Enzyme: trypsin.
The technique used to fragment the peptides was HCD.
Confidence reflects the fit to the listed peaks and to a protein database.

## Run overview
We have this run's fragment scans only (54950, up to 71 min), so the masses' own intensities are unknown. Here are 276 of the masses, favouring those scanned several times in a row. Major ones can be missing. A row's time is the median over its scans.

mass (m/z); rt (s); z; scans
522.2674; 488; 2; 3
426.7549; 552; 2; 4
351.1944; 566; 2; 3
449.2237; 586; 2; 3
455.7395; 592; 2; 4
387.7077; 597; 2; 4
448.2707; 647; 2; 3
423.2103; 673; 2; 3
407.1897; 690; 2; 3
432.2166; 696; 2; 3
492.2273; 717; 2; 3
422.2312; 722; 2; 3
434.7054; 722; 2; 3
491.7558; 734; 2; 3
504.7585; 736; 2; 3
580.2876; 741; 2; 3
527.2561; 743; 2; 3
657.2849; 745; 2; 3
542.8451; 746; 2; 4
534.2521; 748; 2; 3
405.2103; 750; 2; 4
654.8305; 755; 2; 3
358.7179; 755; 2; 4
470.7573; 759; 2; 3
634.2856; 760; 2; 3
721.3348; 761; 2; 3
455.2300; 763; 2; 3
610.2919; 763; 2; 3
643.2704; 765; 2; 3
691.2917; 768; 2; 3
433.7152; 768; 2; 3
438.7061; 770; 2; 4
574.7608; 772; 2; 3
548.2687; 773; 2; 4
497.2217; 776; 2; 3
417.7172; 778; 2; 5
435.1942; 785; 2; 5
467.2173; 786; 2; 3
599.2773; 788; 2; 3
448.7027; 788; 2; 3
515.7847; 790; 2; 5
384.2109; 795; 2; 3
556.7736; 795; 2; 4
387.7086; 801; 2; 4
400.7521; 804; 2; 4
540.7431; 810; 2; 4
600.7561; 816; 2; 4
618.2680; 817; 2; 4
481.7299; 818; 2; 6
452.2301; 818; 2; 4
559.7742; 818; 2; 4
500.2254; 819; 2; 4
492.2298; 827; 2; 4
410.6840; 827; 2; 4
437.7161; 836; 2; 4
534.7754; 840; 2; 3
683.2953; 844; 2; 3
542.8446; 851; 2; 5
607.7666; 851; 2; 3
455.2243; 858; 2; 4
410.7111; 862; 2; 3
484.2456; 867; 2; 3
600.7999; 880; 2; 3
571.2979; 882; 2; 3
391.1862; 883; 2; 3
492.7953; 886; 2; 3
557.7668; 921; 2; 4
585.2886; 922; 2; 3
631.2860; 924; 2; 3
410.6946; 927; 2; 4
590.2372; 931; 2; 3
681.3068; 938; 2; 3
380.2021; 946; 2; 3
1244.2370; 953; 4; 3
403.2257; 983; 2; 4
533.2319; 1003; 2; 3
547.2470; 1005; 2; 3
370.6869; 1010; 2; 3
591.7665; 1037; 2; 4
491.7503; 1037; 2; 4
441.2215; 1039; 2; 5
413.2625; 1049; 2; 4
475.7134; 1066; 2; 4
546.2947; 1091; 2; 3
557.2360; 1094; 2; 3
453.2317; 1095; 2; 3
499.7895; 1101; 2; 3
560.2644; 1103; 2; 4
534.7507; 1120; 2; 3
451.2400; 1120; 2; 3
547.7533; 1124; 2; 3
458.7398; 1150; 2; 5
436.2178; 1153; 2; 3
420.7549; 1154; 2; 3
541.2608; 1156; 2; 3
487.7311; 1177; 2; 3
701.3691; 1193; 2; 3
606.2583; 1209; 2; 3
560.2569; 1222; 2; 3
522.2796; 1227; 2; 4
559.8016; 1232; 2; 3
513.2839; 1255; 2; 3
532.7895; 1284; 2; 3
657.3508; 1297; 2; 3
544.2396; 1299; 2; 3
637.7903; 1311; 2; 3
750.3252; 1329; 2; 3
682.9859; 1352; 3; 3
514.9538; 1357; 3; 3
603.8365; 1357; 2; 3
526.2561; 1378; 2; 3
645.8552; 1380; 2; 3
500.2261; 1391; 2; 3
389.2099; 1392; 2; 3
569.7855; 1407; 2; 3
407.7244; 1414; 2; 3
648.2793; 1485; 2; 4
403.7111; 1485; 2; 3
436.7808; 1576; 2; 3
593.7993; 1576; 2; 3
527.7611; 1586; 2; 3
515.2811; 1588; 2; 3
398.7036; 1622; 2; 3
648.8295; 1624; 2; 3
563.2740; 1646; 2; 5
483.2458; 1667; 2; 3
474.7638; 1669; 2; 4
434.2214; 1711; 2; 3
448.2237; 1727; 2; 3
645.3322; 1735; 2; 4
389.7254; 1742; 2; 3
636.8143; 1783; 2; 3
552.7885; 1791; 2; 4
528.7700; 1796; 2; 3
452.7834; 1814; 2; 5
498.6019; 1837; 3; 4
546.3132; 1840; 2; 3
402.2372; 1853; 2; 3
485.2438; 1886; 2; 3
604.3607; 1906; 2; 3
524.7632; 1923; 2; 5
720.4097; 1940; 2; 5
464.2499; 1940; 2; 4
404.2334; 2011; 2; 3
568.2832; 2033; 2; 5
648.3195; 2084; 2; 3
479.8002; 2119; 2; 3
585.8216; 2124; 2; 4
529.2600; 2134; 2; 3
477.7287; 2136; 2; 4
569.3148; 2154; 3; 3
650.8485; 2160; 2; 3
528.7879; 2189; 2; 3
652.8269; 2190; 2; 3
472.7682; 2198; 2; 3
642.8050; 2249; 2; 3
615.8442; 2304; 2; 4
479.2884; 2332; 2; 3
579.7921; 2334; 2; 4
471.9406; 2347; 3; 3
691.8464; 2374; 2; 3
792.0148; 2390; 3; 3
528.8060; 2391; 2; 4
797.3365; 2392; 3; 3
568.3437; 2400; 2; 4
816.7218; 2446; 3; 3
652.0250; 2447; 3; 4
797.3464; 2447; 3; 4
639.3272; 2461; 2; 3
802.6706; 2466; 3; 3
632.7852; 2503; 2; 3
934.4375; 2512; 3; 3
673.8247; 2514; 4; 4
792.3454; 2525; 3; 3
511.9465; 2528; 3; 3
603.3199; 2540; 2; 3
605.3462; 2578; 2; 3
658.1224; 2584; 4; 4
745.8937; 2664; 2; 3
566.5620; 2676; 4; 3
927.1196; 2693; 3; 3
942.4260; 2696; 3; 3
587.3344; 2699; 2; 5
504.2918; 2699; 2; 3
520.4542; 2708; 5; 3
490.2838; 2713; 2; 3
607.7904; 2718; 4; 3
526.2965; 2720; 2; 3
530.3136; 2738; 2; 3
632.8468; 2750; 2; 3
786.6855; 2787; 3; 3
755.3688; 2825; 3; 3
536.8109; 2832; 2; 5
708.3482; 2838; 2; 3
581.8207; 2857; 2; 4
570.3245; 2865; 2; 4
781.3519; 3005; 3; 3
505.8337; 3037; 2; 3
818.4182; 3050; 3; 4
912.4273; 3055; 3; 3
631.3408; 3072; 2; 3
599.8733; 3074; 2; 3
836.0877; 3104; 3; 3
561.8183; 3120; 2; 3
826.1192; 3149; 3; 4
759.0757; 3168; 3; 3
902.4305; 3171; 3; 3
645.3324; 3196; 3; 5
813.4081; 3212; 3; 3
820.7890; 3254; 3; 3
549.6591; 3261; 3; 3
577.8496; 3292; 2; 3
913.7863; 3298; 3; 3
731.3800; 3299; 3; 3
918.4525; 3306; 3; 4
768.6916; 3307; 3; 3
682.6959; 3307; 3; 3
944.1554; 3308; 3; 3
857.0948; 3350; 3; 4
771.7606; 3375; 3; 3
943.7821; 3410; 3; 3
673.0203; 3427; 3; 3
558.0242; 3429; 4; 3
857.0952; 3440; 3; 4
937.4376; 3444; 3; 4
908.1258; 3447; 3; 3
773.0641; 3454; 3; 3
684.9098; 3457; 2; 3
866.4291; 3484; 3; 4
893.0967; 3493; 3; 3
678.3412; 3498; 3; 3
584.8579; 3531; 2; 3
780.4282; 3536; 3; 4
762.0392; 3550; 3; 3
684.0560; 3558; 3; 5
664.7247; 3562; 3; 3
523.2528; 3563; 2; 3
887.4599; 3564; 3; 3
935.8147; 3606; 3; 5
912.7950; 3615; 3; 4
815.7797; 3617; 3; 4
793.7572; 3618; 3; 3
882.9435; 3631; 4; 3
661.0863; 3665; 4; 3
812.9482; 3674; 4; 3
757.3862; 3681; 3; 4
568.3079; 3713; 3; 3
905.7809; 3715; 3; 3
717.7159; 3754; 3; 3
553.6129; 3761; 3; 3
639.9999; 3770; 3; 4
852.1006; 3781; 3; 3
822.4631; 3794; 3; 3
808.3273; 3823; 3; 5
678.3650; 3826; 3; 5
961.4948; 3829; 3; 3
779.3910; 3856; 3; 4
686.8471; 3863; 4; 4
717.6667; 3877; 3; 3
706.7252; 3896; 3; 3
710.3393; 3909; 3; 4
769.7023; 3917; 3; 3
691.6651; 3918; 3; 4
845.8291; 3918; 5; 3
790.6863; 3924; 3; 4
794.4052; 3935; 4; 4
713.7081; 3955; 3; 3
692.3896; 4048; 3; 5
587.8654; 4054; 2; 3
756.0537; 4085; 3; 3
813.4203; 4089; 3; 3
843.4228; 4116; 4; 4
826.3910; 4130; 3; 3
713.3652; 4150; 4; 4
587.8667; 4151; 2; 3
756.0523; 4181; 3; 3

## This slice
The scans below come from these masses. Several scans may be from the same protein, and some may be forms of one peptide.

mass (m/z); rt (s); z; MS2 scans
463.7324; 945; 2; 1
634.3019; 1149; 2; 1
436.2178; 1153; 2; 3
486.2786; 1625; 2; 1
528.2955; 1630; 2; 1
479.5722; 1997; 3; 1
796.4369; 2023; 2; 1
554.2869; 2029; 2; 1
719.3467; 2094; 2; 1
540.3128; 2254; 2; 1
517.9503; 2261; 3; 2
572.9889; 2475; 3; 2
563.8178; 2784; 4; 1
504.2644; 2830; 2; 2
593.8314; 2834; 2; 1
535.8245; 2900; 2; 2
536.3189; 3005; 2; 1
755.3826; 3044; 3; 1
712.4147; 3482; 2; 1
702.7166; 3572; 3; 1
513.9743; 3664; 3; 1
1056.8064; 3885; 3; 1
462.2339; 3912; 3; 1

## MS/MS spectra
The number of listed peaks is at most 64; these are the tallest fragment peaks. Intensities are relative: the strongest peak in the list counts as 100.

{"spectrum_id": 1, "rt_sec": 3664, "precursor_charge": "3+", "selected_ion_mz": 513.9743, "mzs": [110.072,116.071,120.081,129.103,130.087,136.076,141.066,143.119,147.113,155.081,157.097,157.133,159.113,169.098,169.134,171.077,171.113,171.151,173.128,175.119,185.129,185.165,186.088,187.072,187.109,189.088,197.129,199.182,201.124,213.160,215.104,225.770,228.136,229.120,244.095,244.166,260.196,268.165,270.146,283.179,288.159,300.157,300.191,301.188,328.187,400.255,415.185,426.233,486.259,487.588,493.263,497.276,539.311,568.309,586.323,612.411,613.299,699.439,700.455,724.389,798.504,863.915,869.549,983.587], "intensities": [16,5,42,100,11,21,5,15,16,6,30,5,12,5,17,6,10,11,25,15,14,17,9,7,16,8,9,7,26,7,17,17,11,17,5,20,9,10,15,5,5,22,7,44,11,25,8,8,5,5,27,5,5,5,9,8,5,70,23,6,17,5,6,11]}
Identified fragments:
147.113: y1 +K
244.166: y2 +P
301.188: y3 +G
400.255: y4 +V
612.411: y6 +VI
699.439: y7 +S
798.504: y8 +V
869.549: y9 +A
983.587: y10 +N
157.097: b2 +GV
130.087: y1-NH3
283.179: y3-H2O
426.233: b5-H2O
539.311: b6-H2O
724.389: b8-H2O
129.103: a2
300.191: internal SVI
Hits:
  GVTSVINAVSVIVGPK	99%

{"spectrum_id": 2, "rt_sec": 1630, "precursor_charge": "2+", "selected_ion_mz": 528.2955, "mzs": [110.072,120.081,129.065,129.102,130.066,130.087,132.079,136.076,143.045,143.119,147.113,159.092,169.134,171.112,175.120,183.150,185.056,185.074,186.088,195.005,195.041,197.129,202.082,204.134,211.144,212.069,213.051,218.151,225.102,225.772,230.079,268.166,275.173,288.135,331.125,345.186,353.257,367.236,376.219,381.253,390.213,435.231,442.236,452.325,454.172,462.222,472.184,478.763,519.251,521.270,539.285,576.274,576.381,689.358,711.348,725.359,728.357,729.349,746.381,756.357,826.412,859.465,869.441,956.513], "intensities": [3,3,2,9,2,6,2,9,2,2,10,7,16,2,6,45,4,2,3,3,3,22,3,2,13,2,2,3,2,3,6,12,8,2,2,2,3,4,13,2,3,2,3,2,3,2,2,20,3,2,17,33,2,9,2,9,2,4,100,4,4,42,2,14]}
Identified fragments:
175.120: y1 +R
390.213: y3 +NT
519.251: y4 +E
576.274: y5 +G
689.358: y6 +I
345.186: y6++
746.381: y7 +G
859.465: y8 +L
956.513: y9 +P
478.763: y9++
197.129: b2 +VP
367.236: b4 +LG
729.349: y7-NH3
169.134: a2
143.119: internal LG-CO
171.112: internal LG
183.150: internal PL-CO
211.144: internal PL
268.166: internal PLG
381.253: internal PLGI
Hits:
  VPLGIGENTR	50%
  VPIGIGENTR	50%

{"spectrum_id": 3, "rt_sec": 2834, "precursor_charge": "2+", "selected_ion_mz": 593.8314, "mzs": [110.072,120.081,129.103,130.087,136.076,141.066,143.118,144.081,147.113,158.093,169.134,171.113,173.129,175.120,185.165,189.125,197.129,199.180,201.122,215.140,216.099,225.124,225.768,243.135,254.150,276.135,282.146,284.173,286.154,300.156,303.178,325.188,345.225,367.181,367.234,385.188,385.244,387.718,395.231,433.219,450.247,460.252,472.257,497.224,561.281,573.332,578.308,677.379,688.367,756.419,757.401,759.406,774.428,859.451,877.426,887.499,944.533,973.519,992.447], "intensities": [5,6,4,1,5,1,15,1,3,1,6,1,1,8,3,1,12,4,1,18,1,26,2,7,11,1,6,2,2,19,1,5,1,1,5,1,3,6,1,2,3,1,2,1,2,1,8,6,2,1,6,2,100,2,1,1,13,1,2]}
Identified fragments:
175.120: y1 +R
303.178: y2 +Q
450.247: y3 +F
578.308: y4 +Q
677.379: y5 +V
774.428: y6 +P
387.718: y6++
944.533: y8 +GI
243.135: b2 +EL
300.156: b3 +G
158.093: y1-NH3
286.154: y2-NH3
433.219: y3-NH3
561.281: y4-NH3
757.401: y6-NH3
225.124: b2-H2O
282.146: b3-H2O
395.231: b4-H2O
215.140: a2
143.118: internal LG-CO
169.134: internal PV-CO
171.113: internal LG
197.129: internal PV
276.135: internal QF
325.188: internal PVQ
367.234: internal GIPV
472.257: internal PVQF
120.081: imm. F
Hits:
  ELGIPVQFQR	50%
  ELGLPVQFQR	50%

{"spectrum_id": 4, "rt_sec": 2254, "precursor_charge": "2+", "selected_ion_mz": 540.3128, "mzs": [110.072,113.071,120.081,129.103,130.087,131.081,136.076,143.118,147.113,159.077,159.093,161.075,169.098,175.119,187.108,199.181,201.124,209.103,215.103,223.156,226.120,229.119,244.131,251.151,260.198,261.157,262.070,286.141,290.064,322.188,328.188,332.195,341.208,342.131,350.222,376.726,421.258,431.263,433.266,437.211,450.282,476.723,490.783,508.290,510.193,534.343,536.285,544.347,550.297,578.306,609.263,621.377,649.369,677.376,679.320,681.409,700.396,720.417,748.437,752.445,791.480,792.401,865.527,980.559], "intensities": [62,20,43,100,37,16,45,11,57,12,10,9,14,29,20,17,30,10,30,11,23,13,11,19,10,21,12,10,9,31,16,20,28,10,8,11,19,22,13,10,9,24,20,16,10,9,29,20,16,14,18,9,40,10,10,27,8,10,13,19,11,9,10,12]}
Identified fragments:
147.113: y1 +K
261.157: y2 +N
332.195: y3 +A
431.263: y4 +V
544.347: y5 +L
681.409: y6 +H
341.208: y6++
752.445: y7 +A
376.726: y7++
865.527: y8 +L
433.266: y8++
980.559: y9 +D
490.783: y9++
215.103: b2 +VD
328.188: b3 +L
536.285: b5 +AH
649.369: b6 +L
748.437: b7 +V
129.103: y1-H2O
130.087: y1-NH3
244.131: y2-NH3
187.108: a2
508.290: a5
621.377: a6
201.124: internal DL-CO
209.103: internal AH
223.156: internal HL-CO
229.119: internal DL
251.151: internal HL
322.188: internal LAH
350.222: internal HLV
421.258: internal AHLV
110.072: imm. H
Hits:
  VDLAHLVANK	99%

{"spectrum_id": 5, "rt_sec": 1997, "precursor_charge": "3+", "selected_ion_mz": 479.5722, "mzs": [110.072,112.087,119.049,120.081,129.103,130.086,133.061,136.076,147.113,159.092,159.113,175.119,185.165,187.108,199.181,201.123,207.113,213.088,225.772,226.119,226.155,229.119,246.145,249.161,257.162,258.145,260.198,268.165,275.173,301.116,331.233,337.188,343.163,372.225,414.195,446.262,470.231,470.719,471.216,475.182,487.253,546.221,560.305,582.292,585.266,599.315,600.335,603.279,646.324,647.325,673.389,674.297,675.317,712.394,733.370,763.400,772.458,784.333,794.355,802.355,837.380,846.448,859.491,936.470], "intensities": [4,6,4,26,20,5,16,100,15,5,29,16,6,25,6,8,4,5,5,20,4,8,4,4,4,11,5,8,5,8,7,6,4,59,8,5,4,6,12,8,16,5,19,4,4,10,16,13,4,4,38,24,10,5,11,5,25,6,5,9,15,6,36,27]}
Identified fragments:
147.113: y1 +K
275.173: y2 +Q
372.225: y3 +P
487.253: y4 +D
600.335: y5 +I
763.400: y6 +Y
226.155: b2 +KP
603.279: b5 +DFD
837.380: b7 +AY
129.103: y1-H2O
130.086: y1-NH3
257.162: y2-H2O
258.145: y2-NH3
585.266: b5-H2O
475.182: internal PDFD
546.221: internal PDFDA
120.081: imm. F
136.076: imm. Y
Hits:
  KPDFDAYIDPQK	99%
Looks chimeric with: VSVLNDALK/2 at m/z 479.78, with b2 187.108, y2 260.198, y3 331.233, y4 446.262, y5 560.305, y6 673.389, y7 772.458, y8 859.491

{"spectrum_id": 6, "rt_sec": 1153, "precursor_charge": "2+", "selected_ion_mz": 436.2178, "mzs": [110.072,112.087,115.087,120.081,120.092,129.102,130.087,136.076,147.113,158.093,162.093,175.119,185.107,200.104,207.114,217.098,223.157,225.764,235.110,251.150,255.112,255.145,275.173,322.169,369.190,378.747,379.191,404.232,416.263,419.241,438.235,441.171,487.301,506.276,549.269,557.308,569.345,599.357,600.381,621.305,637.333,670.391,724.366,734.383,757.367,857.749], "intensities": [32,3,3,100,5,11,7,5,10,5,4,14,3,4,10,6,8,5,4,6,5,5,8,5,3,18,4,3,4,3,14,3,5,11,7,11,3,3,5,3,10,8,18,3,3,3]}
Identified fragments:
147.113: y1 +K
275.173: y3 +GA
438.235: y4 +Y
637.333: y6 +AQ
724.366: y7 +S
235.110: b2 +FS
129.102: y1-H2O
130.087: y1-NH3
549.269: y5-NH3
217.098: b2-H2O
207.114: a2
200.104: internal AQ
120.081: imm. F
136.076: imm. Y
Hits:
  FSAQYGAK	98%
Looks chimeric with: DRLALQR/2 at m/z 436.26, with y1 175.119, y3 416.263, y4 487.301, b5 569.345, y5 600.381

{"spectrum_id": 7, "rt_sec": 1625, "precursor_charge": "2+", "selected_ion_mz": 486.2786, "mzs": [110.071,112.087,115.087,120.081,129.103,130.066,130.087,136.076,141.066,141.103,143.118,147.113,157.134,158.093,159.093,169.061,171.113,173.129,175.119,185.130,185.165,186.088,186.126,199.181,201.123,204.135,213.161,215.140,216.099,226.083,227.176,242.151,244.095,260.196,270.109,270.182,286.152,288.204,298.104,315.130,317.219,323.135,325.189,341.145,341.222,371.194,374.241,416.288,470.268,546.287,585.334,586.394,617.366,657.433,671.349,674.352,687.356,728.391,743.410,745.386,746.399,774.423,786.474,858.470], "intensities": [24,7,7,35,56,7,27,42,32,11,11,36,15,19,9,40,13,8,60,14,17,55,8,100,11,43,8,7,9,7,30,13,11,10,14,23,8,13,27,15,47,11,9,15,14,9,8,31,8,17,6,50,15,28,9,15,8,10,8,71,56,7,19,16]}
Identified fragments:
147.113: y1 +K
204.135: y2 +G
317.219: y3 +L
416.288: y4 +V
586.394: y6 +GI
657.433: y7 +A
786.474: y8 +E
186.088: b2 +AN
315.130: b3 +E
129.103: y1-H2O
130.087: y1-NH3
186.126: y2-H2O
169.061: b2-NH3
298.104: b3-NH3
158.093: a2
242.151: internal AGI
270.182: internal GIV
341.222: internal AGIV
371.194: internal EAGI
Hits:
  ANEAGIVLGK	99%

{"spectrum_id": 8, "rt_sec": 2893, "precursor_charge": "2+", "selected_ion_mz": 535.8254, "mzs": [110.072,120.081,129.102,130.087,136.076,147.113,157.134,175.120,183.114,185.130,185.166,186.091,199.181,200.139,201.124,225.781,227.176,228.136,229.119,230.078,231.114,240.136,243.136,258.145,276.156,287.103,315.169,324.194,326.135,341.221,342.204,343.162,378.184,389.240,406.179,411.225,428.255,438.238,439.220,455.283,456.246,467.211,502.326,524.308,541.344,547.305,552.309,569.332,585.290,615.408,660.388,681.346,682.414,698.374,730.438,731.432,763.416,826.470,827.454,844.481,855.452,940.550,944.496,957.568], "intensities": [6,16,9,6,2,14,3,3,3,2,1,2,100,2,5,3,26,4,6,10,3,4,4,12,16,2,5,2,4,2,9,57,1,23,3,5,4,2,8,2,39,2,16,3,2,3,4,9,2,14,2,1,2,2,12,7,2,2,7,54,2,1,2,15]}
Identified fragments:
147.113: y1 +K
276.156: y2 +E
389.240: y3 +I
502.326: y4 +L
615.408: y5 +L
730.438: y6 +D
844.481: y7 +N
957.568: y8 +L
227.176: b2 +LL
341.221: b3 +N
456.246: b4 +D
569.332: b5 +L
682.414: b6 +L
129.102: y1-H2O
130.087: y1-NH3
258.145: y2-H2O
826.470: y7-H2O
827.454: y7-NH3
324.194: b3-NH3
438.238: b4-H2O
439.220: b4-NH3
552.309: b5-NH3
199.181: a2
428.255: a4
200.139: internal LN-CO
201.124: internal DL-CO
228.136: internal LN
229.119: internal DL
230.078: internal ND
243.136: internal IE
342.204: internal DLL
343.162: internal LND
Hits:
  LLNDLLIEK	99%

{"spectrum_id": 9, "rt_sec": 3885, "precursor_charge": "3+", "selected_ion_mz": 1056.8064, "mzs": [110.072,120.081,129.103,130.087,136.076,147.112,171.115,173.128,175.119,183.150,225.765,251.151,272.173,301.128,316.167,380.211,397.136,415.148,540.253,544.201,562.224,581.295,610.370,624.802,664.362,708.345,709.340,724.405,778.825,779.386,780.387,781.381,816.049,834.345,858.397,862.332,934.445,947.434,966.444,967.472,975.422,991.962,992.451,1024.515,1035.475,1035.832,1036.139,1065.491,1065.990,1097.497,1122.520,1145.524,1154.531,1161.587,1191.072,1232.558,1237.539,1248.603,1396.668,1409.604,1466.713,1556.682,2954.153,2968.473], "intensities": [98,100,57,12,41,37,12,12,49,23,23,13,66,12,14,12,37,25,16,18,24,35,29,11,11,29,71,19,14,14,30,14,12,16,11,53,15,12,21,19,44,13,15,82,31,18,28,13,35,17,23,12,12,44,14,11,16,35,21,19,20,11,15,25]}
Identified fragments:
175.119: y1 +R
272.173: y2 +P
610.370: y5 +PLQ
724.405: y6 +N
1024.515: y9 +GNE
1161.587: y10 +H
581.295: y10++
1248.603: y11 +S
624.802: y11++
1466.713: y13 +AF
1145.524: y20++
992.451: b8
415.148: b4-NH3
562.224: b5-NH3
862.332: b7-NH3
975.422: b8-NH3
251.151: internal HL
301.128: internal YH
110.072: imm. H
120.081: imm. F
136.076: imm. Y
Hits:
  QDSTFYHLFNGNFMAFSHGNENPLQPR	90%

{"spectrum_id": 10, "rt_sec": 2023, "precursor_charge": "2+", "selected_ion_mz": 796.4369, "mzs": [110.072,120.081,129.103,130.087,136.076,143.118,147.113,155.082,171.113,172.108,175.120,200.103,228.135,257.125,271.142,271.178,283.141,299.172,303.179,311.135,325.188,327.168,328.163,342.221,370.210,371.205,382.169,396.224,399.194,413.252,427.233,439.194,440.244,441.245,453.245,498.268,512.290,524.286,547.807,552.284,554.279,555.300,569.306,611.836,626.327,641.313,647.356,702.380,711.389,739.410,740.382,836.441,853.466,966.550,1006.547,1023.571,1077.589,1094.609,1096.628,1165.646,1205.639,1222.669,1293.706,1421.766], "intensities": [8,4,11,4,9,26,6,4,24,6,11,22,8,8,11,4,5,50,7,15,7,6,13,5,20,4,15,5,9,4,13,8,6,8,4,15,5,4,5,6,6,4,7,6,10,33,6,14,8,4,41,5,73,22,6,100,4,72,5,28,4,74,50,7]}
Identified fragments:
175.120: y1 +R
303.179: y3 +GA
554.279: y5 +NH
641.313: y6 +S
740.382: y7 +V
853.466: y8 +I
966.550: y9 +I
1023.571: y10 +G
512.290: y10++
1094.609: y11 +A
547.807: y11++
1165.646: y12 +A
1222.669: y13 +G
611.836: y13++
1293.706: y14 +A
647.356: y14++
1421.766: y15 +Q
711.389: y15++
171.113: b2 +AV
299.172: b3 +Q
370.210: b4 +A
427.233: b5 +G
498.268: b6 +A
569.306: b7 +A
626.327: b8 +G
739.410: b9 +I
836.441: y8-NH3
1006.547: y10-NH3
1077.589: y11-NH3
1205.639: y13-NH3
702.380: y15-H2O++
552.284: b7-NH3
143.118: a2
271.178: a3
172.108: internal QA-CO
200.103: internal QA
228.135: internal VQ
257.125: internal QAG
271.142: internal AGAA
328.163: internal QAGA
110.072: imm. H
Hits:
  AVQAGAAGIIVSNHGAR	99%

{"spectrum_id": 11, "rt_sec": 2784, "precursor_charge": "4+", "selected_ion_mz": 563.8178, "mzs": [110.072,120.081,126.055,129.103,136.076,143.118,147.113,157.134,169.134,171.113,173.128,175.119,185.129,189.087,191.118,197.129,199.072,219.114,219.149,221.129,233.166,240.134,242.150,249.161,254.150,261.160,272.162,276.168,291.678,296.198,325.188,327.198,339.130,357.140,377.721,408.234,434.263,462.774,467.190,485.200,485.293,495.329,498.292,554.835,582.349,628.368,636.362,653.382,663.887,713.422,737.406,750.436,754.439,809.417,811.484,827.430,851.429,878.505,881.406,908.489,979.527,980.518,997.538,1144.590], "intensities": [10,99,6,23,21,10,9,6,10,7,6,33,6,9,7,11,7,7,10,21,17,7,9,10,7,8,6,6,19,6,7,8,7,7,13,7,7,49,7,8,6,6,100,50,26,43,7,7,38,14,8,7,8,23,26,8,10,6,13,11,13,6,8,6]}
Identified fragments:
175.119: y1 +R
485.293: y4 +PGR
582.349: y5 +P
291.678: y5++
653.382: y6 +A
327.198: y6++
754.439: y7 +T
377.721: y7++
434.263: y8++ +L
462.774: y9++ +G
498.292: y10++ +A
554.835: y11++ +I
628.368: y12++ +F
663.887: y13++ +A
713.422: y14++ +V
811.484: y16++ +PV
827.430: b8
997.538: b10 +VA
636.362: y6-NH3
737.406: y7-NH3
199.072: b2-H2O
357.140: b4-H2O
485.200: b5-H2O
809.417: b8-H2O
908.489: b9-H2O
979.527: b10-H2O
189.087: a2
143.118: internal VA-CO
157.134: internal IA-CO
169.134: internal PV-CO
171.113: internal VA
185.129: internal IA
191.118: internal AF-CO
197.129: internal PV
219.114: internal AF
233.166: internal FI-CO
242.150: internal IAG
254.150: internal GLT-H2O
261.160: internal FI
272.162: internal GLT
296.198: internal PVV
408.234: internal PPGR
120.081: imm. F
Hits:
  ESGTQKPVVAFIAGLTAPPGRR	99%

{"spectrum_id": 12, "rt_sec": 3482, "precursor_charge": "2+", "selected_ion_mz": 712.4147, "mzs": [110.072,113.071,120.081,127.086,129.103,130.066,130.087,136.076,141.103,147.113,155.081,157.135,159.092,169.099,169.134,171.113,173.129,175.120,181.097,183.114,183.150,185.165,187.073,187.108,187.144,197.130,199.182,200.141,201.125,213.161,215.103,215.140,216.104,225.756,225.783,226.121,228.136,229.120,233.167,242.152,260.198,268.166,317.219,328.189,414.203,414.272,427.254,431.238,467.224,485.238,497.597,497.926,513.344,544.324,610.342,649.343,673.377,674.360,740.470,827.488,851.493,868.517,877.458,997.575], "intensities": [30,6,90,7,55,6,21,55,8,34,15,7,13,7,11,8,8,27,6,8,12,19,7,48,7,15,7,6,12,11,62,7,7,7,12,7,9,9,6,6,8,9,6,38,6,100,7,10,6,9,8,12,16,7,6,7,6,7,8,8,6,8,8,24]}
Identified fragments:
147.113: y1 +K
260.198: y2 +I
317.219: y3 +G
414.272: y4 +P
513.344: y5 +V
740.470: y7 +NI
868.517: y8 +Q
997.575: y9 +E
215.103: b2 +DV
328.189: b3 +L
427.254: b4 +V
129.103: y1-H2O
130.087: y1-NH3
851.493: y8-NH3
187.108: a2
268.166: internal PGI
485.238: internal EQNI
Hits:
  DVLVEQNIVPGIK	99%

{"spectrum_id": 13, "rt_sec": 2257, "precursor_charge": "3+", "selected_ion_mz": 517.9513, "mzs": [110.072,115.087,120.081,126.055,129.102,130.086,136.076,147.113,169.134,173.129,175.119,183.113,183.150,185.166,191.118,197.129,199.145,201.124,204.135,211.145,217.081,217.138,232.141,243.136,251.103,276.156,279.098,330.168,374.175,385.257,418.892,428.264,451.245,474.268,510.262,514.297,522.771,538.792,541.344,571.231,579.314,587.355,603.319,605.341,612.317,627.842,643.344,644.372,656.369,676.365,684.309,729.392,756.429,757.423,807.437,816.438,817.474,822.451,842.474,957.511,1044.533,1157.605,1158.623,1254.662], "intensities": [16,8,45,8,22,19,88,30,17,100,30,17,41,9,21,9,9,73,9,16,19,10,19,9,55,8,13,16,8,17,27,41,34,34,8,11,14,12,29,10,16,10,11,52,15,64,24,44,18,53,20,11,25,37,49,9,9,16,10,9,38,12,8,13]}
Identified fragments:
147.113: y1 +K
276.156: y2 +E
729.392: y6
842.474: y7 +L
957.511: y8 +D
1044.533: y9 +S
522.771: y9++
1157.605: y10 +L
579.314: y10++
1254.662: y11 +P
627.842: y11++
418.892: y11+++
676.365: y12++ +P
451.245: y12+++
201.124: b2 +SL
129.102: y1-H2O
130.086: y1-NH3
183.113: b2-H2O
173.129: a2
Hits:
  SLPPLSDLARPEEK	99%
Looks chimeric with: EVYGILEGR/2 at m/z 518.28, with y1 175.119, y2 232.141, y4 474.268, y5 587.355, y6 644.372, y7 807.437

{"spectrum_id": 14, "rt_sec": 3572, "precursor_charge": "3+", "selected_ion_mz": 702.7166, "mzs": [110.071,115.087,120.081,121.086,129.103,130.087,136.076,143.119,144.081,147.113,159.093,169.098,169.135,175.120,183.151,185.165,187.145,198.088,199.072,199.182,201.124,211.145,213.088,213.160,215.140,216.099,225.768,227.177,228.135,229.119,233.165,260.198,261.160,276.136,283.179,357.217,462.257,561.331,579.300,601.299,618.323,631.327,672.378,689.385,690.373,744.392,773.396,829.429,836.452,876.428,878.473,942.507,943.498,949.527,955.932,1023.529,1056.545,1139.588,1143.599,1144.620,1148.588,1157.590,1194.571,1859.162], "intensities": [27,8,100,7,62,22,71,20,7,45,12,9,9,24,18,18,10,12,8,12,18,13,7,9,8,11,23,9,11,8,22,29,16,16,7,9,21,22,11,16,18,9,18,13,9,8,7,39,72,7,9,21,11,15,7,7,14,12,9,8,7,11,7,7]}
Identified fragments:
147.113: y1 +K
260.198: y2 +L
462.257: y4 +SD
561.331: y5 +V
689.385: y6 +Q
836.452: y7 +F
949.527: y8 +I
357.217: b3 +KLD
618.323: b5 +FN
829.429: b8 +PGG
942.507: b9 +I
1056.545: b10 +N
1157.590: b11 +T
579.300: b11++
773.396: b14++ +IFQ
129.103: y1-H2O
130.087: y1-NH3
601.299: b5-NH3
1139.588: b11-H2O
187.145: internal TI-CO
198.088: internal NT-H2O
201.124: internal LD-CO
215.140: internal TI
216.099: internal NT
228.135: internal IN
229.119: internal LD
233.165: internal IF-CO
261.160: internal IF
276.136: internal FQ
120.081: imm. F
121.086: imm. F 13C
Hits:
  KLDFNPGGINTIFQVSDLK	90%

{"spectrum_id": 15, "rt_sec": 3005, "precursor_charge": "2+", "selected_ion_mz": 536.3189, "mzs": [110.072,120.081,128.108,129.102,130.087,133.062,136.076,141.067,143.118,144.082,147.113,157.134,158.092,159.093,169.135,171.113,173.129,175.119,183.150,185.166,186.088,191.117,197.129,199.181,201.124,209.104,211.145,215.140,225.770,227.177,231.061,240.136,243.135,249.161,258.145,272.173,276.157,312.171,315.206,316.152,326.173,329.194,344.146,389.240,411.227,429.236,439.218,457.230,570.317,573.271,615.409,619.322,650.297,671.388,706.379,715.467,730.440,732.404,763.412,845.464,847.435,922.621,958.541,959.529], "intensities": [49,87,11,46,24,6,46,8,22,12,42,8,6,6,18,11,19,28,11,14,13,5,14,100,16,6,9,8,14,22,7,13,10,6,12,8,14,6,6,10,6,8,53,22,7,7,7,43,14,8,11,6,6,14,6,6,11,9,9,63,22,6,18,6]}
Relative to scan 8, the neutral mass is about 0.99 Da heavier. The peaks in common include that scan's b2, y1, y2, y3, y5 and y6. Moved by the same mass: that scan's b4 to 457.230, b5 to 570.317, y7 to 845.464, y8 to 958.541.
Identified fragments:
147.113: y1 +K
276.157: y2 +E
389.240: y3 +I
615.409: y5 +LL
730.440: y6 +D
845.464: y7 +N[Deamidated]
958.541: y8 +L
227.177: b2 +LL
457.230: b4 +N[Deamidated]D
570.317: b5 +L
129.102: y1-H2O
130.087: y1-NH3
258.145: y2-H2O
439.218: b4-H2O
199.181: a2
429.236: a4
344.146: internal LN[Deamidated]D
Hits:
  LLN[Deamidated]DLLIEK	99%

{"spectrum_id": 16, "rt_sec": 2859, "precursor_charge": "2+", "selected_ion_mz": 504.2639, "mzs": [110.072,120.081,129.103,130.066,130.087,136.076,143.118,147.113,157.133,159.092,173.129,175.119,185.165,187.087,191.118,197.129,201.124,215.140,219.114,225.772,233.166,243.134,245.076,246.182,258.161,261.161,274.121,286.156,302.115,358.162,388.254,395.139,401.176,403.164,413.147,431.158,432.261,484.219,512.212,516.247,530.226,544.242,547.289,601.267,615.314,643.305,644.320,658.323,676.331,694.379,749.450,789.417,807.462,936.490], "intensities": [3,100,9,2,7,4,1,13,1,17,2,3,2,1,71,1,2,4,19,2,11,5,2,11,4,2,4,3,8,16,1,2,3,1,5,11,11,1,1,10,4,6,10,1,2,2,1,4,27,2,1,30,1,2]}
Identified fragments:
147.113: y1 +K
246.182: y2 +V
432.261: y3 +W
547.289: y4 +D
676.331: y5 +E
789.417: y6 +I
936.490: y7 +F
219.114: b2 +AF
129.103: y1-H2O
130.087: y1-NH3
658.323: y5-H2O
191.118: a2
215.140: internal IE-CO
233.166: internal FI-CO
243.134: internal IE
245.076: internal ED
258.161: internal WV-CO
261.161: internal FI
274.121: internal DW-CO
286.156: internal WV
302.115: internal DW
358.162: internal IED
413.147: internal EDW-H2O
431.158: internal EDW
530.226: internal EDWV
544.242: internal IEDW
120.081: imm. F
159.092: imm. W
Hits:
  AFIEDWVK	99%

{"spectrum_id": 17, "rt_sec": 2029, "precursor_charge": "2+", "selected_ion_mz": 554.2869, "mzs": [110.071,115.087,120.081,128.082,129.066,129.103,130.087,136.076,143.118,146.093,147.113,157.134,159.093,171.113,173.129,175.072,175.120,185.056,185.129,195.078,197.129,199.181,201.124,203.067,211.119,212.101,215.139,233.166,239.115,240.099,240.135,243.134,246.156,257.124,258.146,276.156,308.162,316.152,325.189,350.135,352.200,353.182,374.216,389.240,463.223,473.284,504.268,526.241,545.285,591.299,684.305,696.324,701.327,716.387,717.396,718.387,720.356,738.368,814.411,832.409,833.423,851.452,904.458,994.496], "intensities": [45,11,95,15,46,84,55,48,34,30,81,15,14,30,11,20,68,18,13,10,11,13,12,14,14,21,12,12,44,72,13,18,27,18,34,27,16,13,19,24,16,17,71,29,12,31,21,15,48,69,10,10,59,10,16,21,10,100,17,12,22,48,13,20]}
Identified fragments:
147.113: y1 +K
276.156: y2 +E
389.240: y3 +I
504.268: y4 +D
591.299: y5 +S
738.368: y6 +F
851.452: y7 +I
257.124: b2 +QQ
129.103: y1-H2O
130.087: y1-NH3
258.146: y2-H2O
720.356: y6-H2O
239.115: b2-H2O
240.099: b2-NH3
352.200: b3-H2O
353.182: b3-NH3
701.327: b6-H2O
814.411: b7-H2O
545.285: precursor-H2O++
175.072: internal SD-CO
185.056: internal SD-H2O
203.067: internal SD
215.139: internal IE-CO
243.134: internal IE
316.152: internal SDI
350.135: internal FSD
463.223: internal IFSD
120.081: imm. F
Hits:
  QQIFSDIEK	99%

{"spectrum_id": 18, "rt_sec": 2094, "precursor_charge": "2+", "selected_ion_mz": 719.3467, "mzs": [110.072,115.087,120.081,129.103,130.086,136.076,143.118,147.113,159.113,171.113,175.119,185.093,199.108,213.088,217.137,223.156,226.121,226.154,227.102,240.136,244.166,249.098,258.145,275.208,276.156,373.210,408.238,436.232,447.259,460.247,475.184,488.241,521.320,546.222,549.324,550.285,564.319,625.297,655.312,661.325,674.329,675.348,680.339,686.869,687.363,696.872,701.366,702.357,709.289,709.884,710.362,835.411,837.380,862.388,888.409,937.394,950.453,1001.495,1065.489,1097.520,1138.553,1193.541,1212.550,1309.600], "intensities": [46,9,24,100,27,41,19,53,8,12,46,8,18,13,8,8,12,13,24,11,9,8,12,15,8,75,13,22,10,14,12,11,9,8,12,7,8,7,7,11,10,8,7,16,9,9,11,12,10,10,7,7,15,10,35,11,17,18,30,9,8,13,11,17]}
Compared with scan 5, the neutral mass is about 0.98 Da heavier. Recurring here: that scan's b2, b7 and y1. Moved by the same mass: that scan's y2 to 276.156, y3 to 373.210.
Identified fragments:
147.113: y1 +K
276.156: y2 +Q[Deamidated]
373.210: y3 +P
835.411: y7
1097.520: y9 +FD
1212.550: y10 +D
1309.600: y11 +P
655.312: y11++
226.154: b2 +KP
837.380: b7
950.453: b8 +I
1065.489: b9 +D
129.103: y1-H2O
130.086: y1-NH3
258.145: y2-H2O
475.184: internal PDFD
546.222: internal PDFDA
709.289: internal PDFDAY
120.081: imm. F
136.076: imm. Y
Hits:
  KPDFDAYIDPQ[Deamidated]K	99%

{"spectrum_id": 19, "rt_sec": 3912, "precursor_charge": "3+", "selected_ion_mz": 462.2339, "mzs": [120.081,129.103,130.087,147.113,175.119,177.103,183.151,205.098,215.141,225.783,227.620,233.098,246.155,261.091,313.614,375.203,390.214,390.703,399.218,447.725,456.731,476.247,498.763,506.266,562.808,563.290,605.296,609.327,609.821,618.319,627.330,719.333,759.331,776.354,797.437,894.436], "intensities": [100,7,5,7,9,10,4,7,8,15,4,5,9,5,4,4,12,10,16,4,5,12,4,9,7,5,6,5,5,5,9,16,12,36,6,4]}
Identified fragments: no assignments
Hits: not identified

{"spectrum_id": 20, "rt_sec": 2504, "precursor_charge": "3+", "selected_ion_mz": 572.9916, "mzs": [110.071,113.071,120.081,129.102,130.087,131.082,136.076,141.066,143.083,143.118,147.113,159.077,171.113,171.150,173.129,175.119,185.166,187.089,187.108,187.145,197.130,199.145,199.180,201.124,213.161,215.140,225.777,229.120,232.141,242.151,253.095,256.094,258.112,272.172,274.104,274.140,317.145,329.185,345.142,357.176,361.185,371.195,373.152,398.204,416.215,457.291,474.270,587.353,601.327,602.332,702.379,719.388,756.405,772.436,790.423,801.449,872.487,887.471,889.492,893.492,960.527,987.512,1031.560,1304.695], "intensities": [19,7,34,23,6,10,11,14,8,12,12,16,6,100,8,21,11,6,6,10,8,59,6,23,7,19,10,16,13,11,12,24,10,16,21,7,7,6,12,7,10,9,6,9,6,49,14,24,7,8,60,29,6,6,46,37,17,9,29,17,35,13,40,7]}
Identified fragments:
175.119: y1 +R
272.172: y2 +P
457.291: y4 +GK
719.388: y6 +FN[Deamidated]
790.423: y7 +A
889.492: y8 +V
960.527: y9 +A
1031.560: y10 +A
1304.695: y13 +SSV
199.145: b2 +VV
171.150: a2
143.083: internal AA
143.118: internal VA-CO
171.113: internal VA
185.166: internal VL-CO
187.108: internal SV
187.145: internal LT-CO
197.130: internal LT-H2O
213.161: internal VL
215.140: internal LT
242.151: internal VAA
274.140: internal SSV
329.185: internal SVAA
398.204: internal N[Deamidated]GKP
120.081: imm. F
Hits:
  VVLTSSVAAVAFN[Deamidated]GKPR	98%

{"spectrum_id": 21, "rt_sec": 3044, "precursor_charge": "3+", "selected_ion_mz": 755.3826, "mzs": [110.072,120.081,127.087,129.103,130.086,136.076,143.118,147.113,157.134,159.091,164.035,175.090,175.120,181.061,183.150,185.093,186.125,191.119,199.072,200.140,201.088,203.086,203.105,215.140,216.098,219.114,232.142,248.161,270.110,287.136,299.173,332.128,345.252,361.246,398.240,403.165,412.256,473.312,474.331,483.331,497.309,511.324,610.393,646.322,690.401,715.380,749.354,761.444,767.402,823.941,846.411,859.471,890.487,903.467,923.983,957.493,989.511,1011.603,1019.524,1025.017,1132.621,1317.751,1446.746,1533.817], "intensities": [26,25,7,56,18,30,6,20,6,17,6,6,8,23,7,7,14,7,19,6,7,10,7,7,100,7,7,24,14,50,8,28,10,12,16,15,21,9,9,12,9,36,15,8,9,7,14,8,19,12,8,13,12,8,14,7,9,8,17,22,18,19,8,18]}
Identified fragments:
147.113: y1 +K
248.161: y2 +T
361.246: y3 +L
474.331: y4 +L
690.401: y6 +SE
761.444: y7 +A
890.487: y8 +E
1019.524: y9 +E
1132.621: y10 +L
1317.751: y12 +GK
1446.746: y13 +E
1533.817: y14 +S
767.402: y14++
823.941: y15++ +I
859.471: y16++ +A
923.983: y17++ +E
989.511: y18++ +M
1025.017: y19++ +A
216.098: b2 +SQ
287.136: b3 +A
129.103: y1-H2O
130.086: y1-NH3
715.380: y13-NH3++
199.072: b2-NH3
270.110: b3-NH3
175.090: internal AM-CO
186.125: internal GK
201.088: internal EA
203.086: internal AM
215.140: internal LT
332.128: internal AME
403.165: internal AMEA
Hits:
  SQAMEAISEGKLEEASELLTK	99%

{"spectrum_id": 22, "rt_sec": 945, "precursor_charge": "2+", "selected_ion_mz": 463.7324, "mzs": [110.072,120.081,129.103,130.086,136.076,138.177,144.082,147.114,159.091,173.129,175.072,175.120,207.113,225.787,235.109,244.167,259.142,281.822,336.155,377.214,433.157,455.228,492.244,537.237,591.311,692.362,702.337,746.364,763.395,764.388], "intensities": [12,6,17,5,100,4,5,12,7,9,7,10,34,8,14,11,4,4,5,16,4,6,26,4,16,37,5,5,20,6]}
Identified fragments:
175.120: y1 +R
377.214: y3 +TT
492.244: y4 +D
591.311: y5 +V
692.362: y6 +T
763.395: y7 +A
235.109: b2 +YA
336.155: b3 +T
259.142: y2-NH3
746.364: y7-NH3
207.113: a2
455.228: precursor-NH3++
136.076: imm. Y
Hits:
  YATVDTTR	99%

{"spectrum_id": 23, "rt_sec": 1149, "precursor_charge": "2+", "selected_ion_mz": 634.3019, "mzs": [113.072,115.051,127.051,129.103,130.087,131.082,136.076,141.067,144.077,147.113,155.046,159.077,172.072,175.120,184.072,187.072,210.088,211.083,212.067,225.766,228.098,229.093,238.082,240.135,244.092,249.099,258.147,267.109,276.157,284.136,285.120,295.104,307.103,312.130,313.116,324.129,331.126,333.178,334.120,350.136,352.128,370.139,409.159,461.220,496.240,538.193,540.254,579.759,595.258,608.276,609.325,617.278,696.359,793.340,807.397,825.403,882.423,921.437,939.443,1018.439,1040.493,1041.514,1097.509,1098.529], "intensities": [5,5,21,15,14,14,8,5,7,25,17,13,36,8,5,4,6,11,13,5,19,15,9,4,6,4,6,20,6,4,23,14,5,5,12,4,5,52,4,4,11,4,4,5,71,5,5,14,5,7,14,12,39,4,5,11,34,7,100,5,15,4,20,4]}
Identified fragments:
147.113: y1 +K
276.157: y2 +E
333.178: y3 +G
496.240: y4 +Y
609.325: y5 +I
696.359: y6 +S
825.403: y7 +E
882.423: y8 +G
939.443: y9 +G
129.103: y1-H2O
130.087: y1-NH3
258.147: y2-H2O
807.397: y7-H2O
921.437: y9-H2O
461.220: y9-H2O++
155.046: b2-H2O
312.130: b3-NH3
115.051: internal GG
159.077: internal GE-CO
187.072: internal GE
244.092: internal GGE
331.126: internal GGES
350.136: internal YGE
136.076: imm. Y
Hits:
  DGRGGESIYGEK	99%

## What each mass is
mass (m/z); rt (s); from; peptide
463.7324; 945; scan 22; YATVDTTR
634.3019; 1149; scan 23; DGRGGESIYGEK
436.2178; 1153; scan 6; FSAQYGAK
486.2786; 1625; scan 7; ANEAGIVLGK
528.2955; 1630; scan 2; VPLGIGENTR (I or L uncertain)
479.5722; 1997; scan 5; KPDFDAYIDPQK
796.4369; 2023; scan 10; AVQAGAAGIIVSNHGAR
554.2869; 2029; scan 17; QQIFSDIEK
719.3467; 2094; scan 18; KPDFDAYIDPQ[Deamidated]K
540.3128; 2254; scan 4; VDLAHLVANK
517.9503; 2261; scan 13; SLPPLSDLARPEEK
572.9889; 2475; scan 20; VVLTSSVAAVAFN[Deamidated]GKPR
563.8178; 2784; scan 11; ESGTQKPVVAFIAGLTAPPGRR
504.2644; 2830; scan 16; AFIEDWVK
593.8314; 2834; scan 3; ELGIPVQFQR (I or L uncertain)
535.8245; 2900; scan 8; LLNDLLIEK
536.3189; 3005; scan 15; LLN[Deamidated]DLLIEK
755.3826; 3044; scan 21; SQAMEAISEGKLEEASELLTK
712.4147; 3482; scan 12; DVLVEQNIVPGIK
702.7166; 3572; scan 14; KLDFNPGGINTIFQVSDLK
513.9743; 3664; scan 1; GVTSVINAVSVIVGPK
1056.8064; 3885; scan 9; QDSTFYHLFNGNFMAFSHGNENPLQPR
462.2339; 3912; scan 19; unknown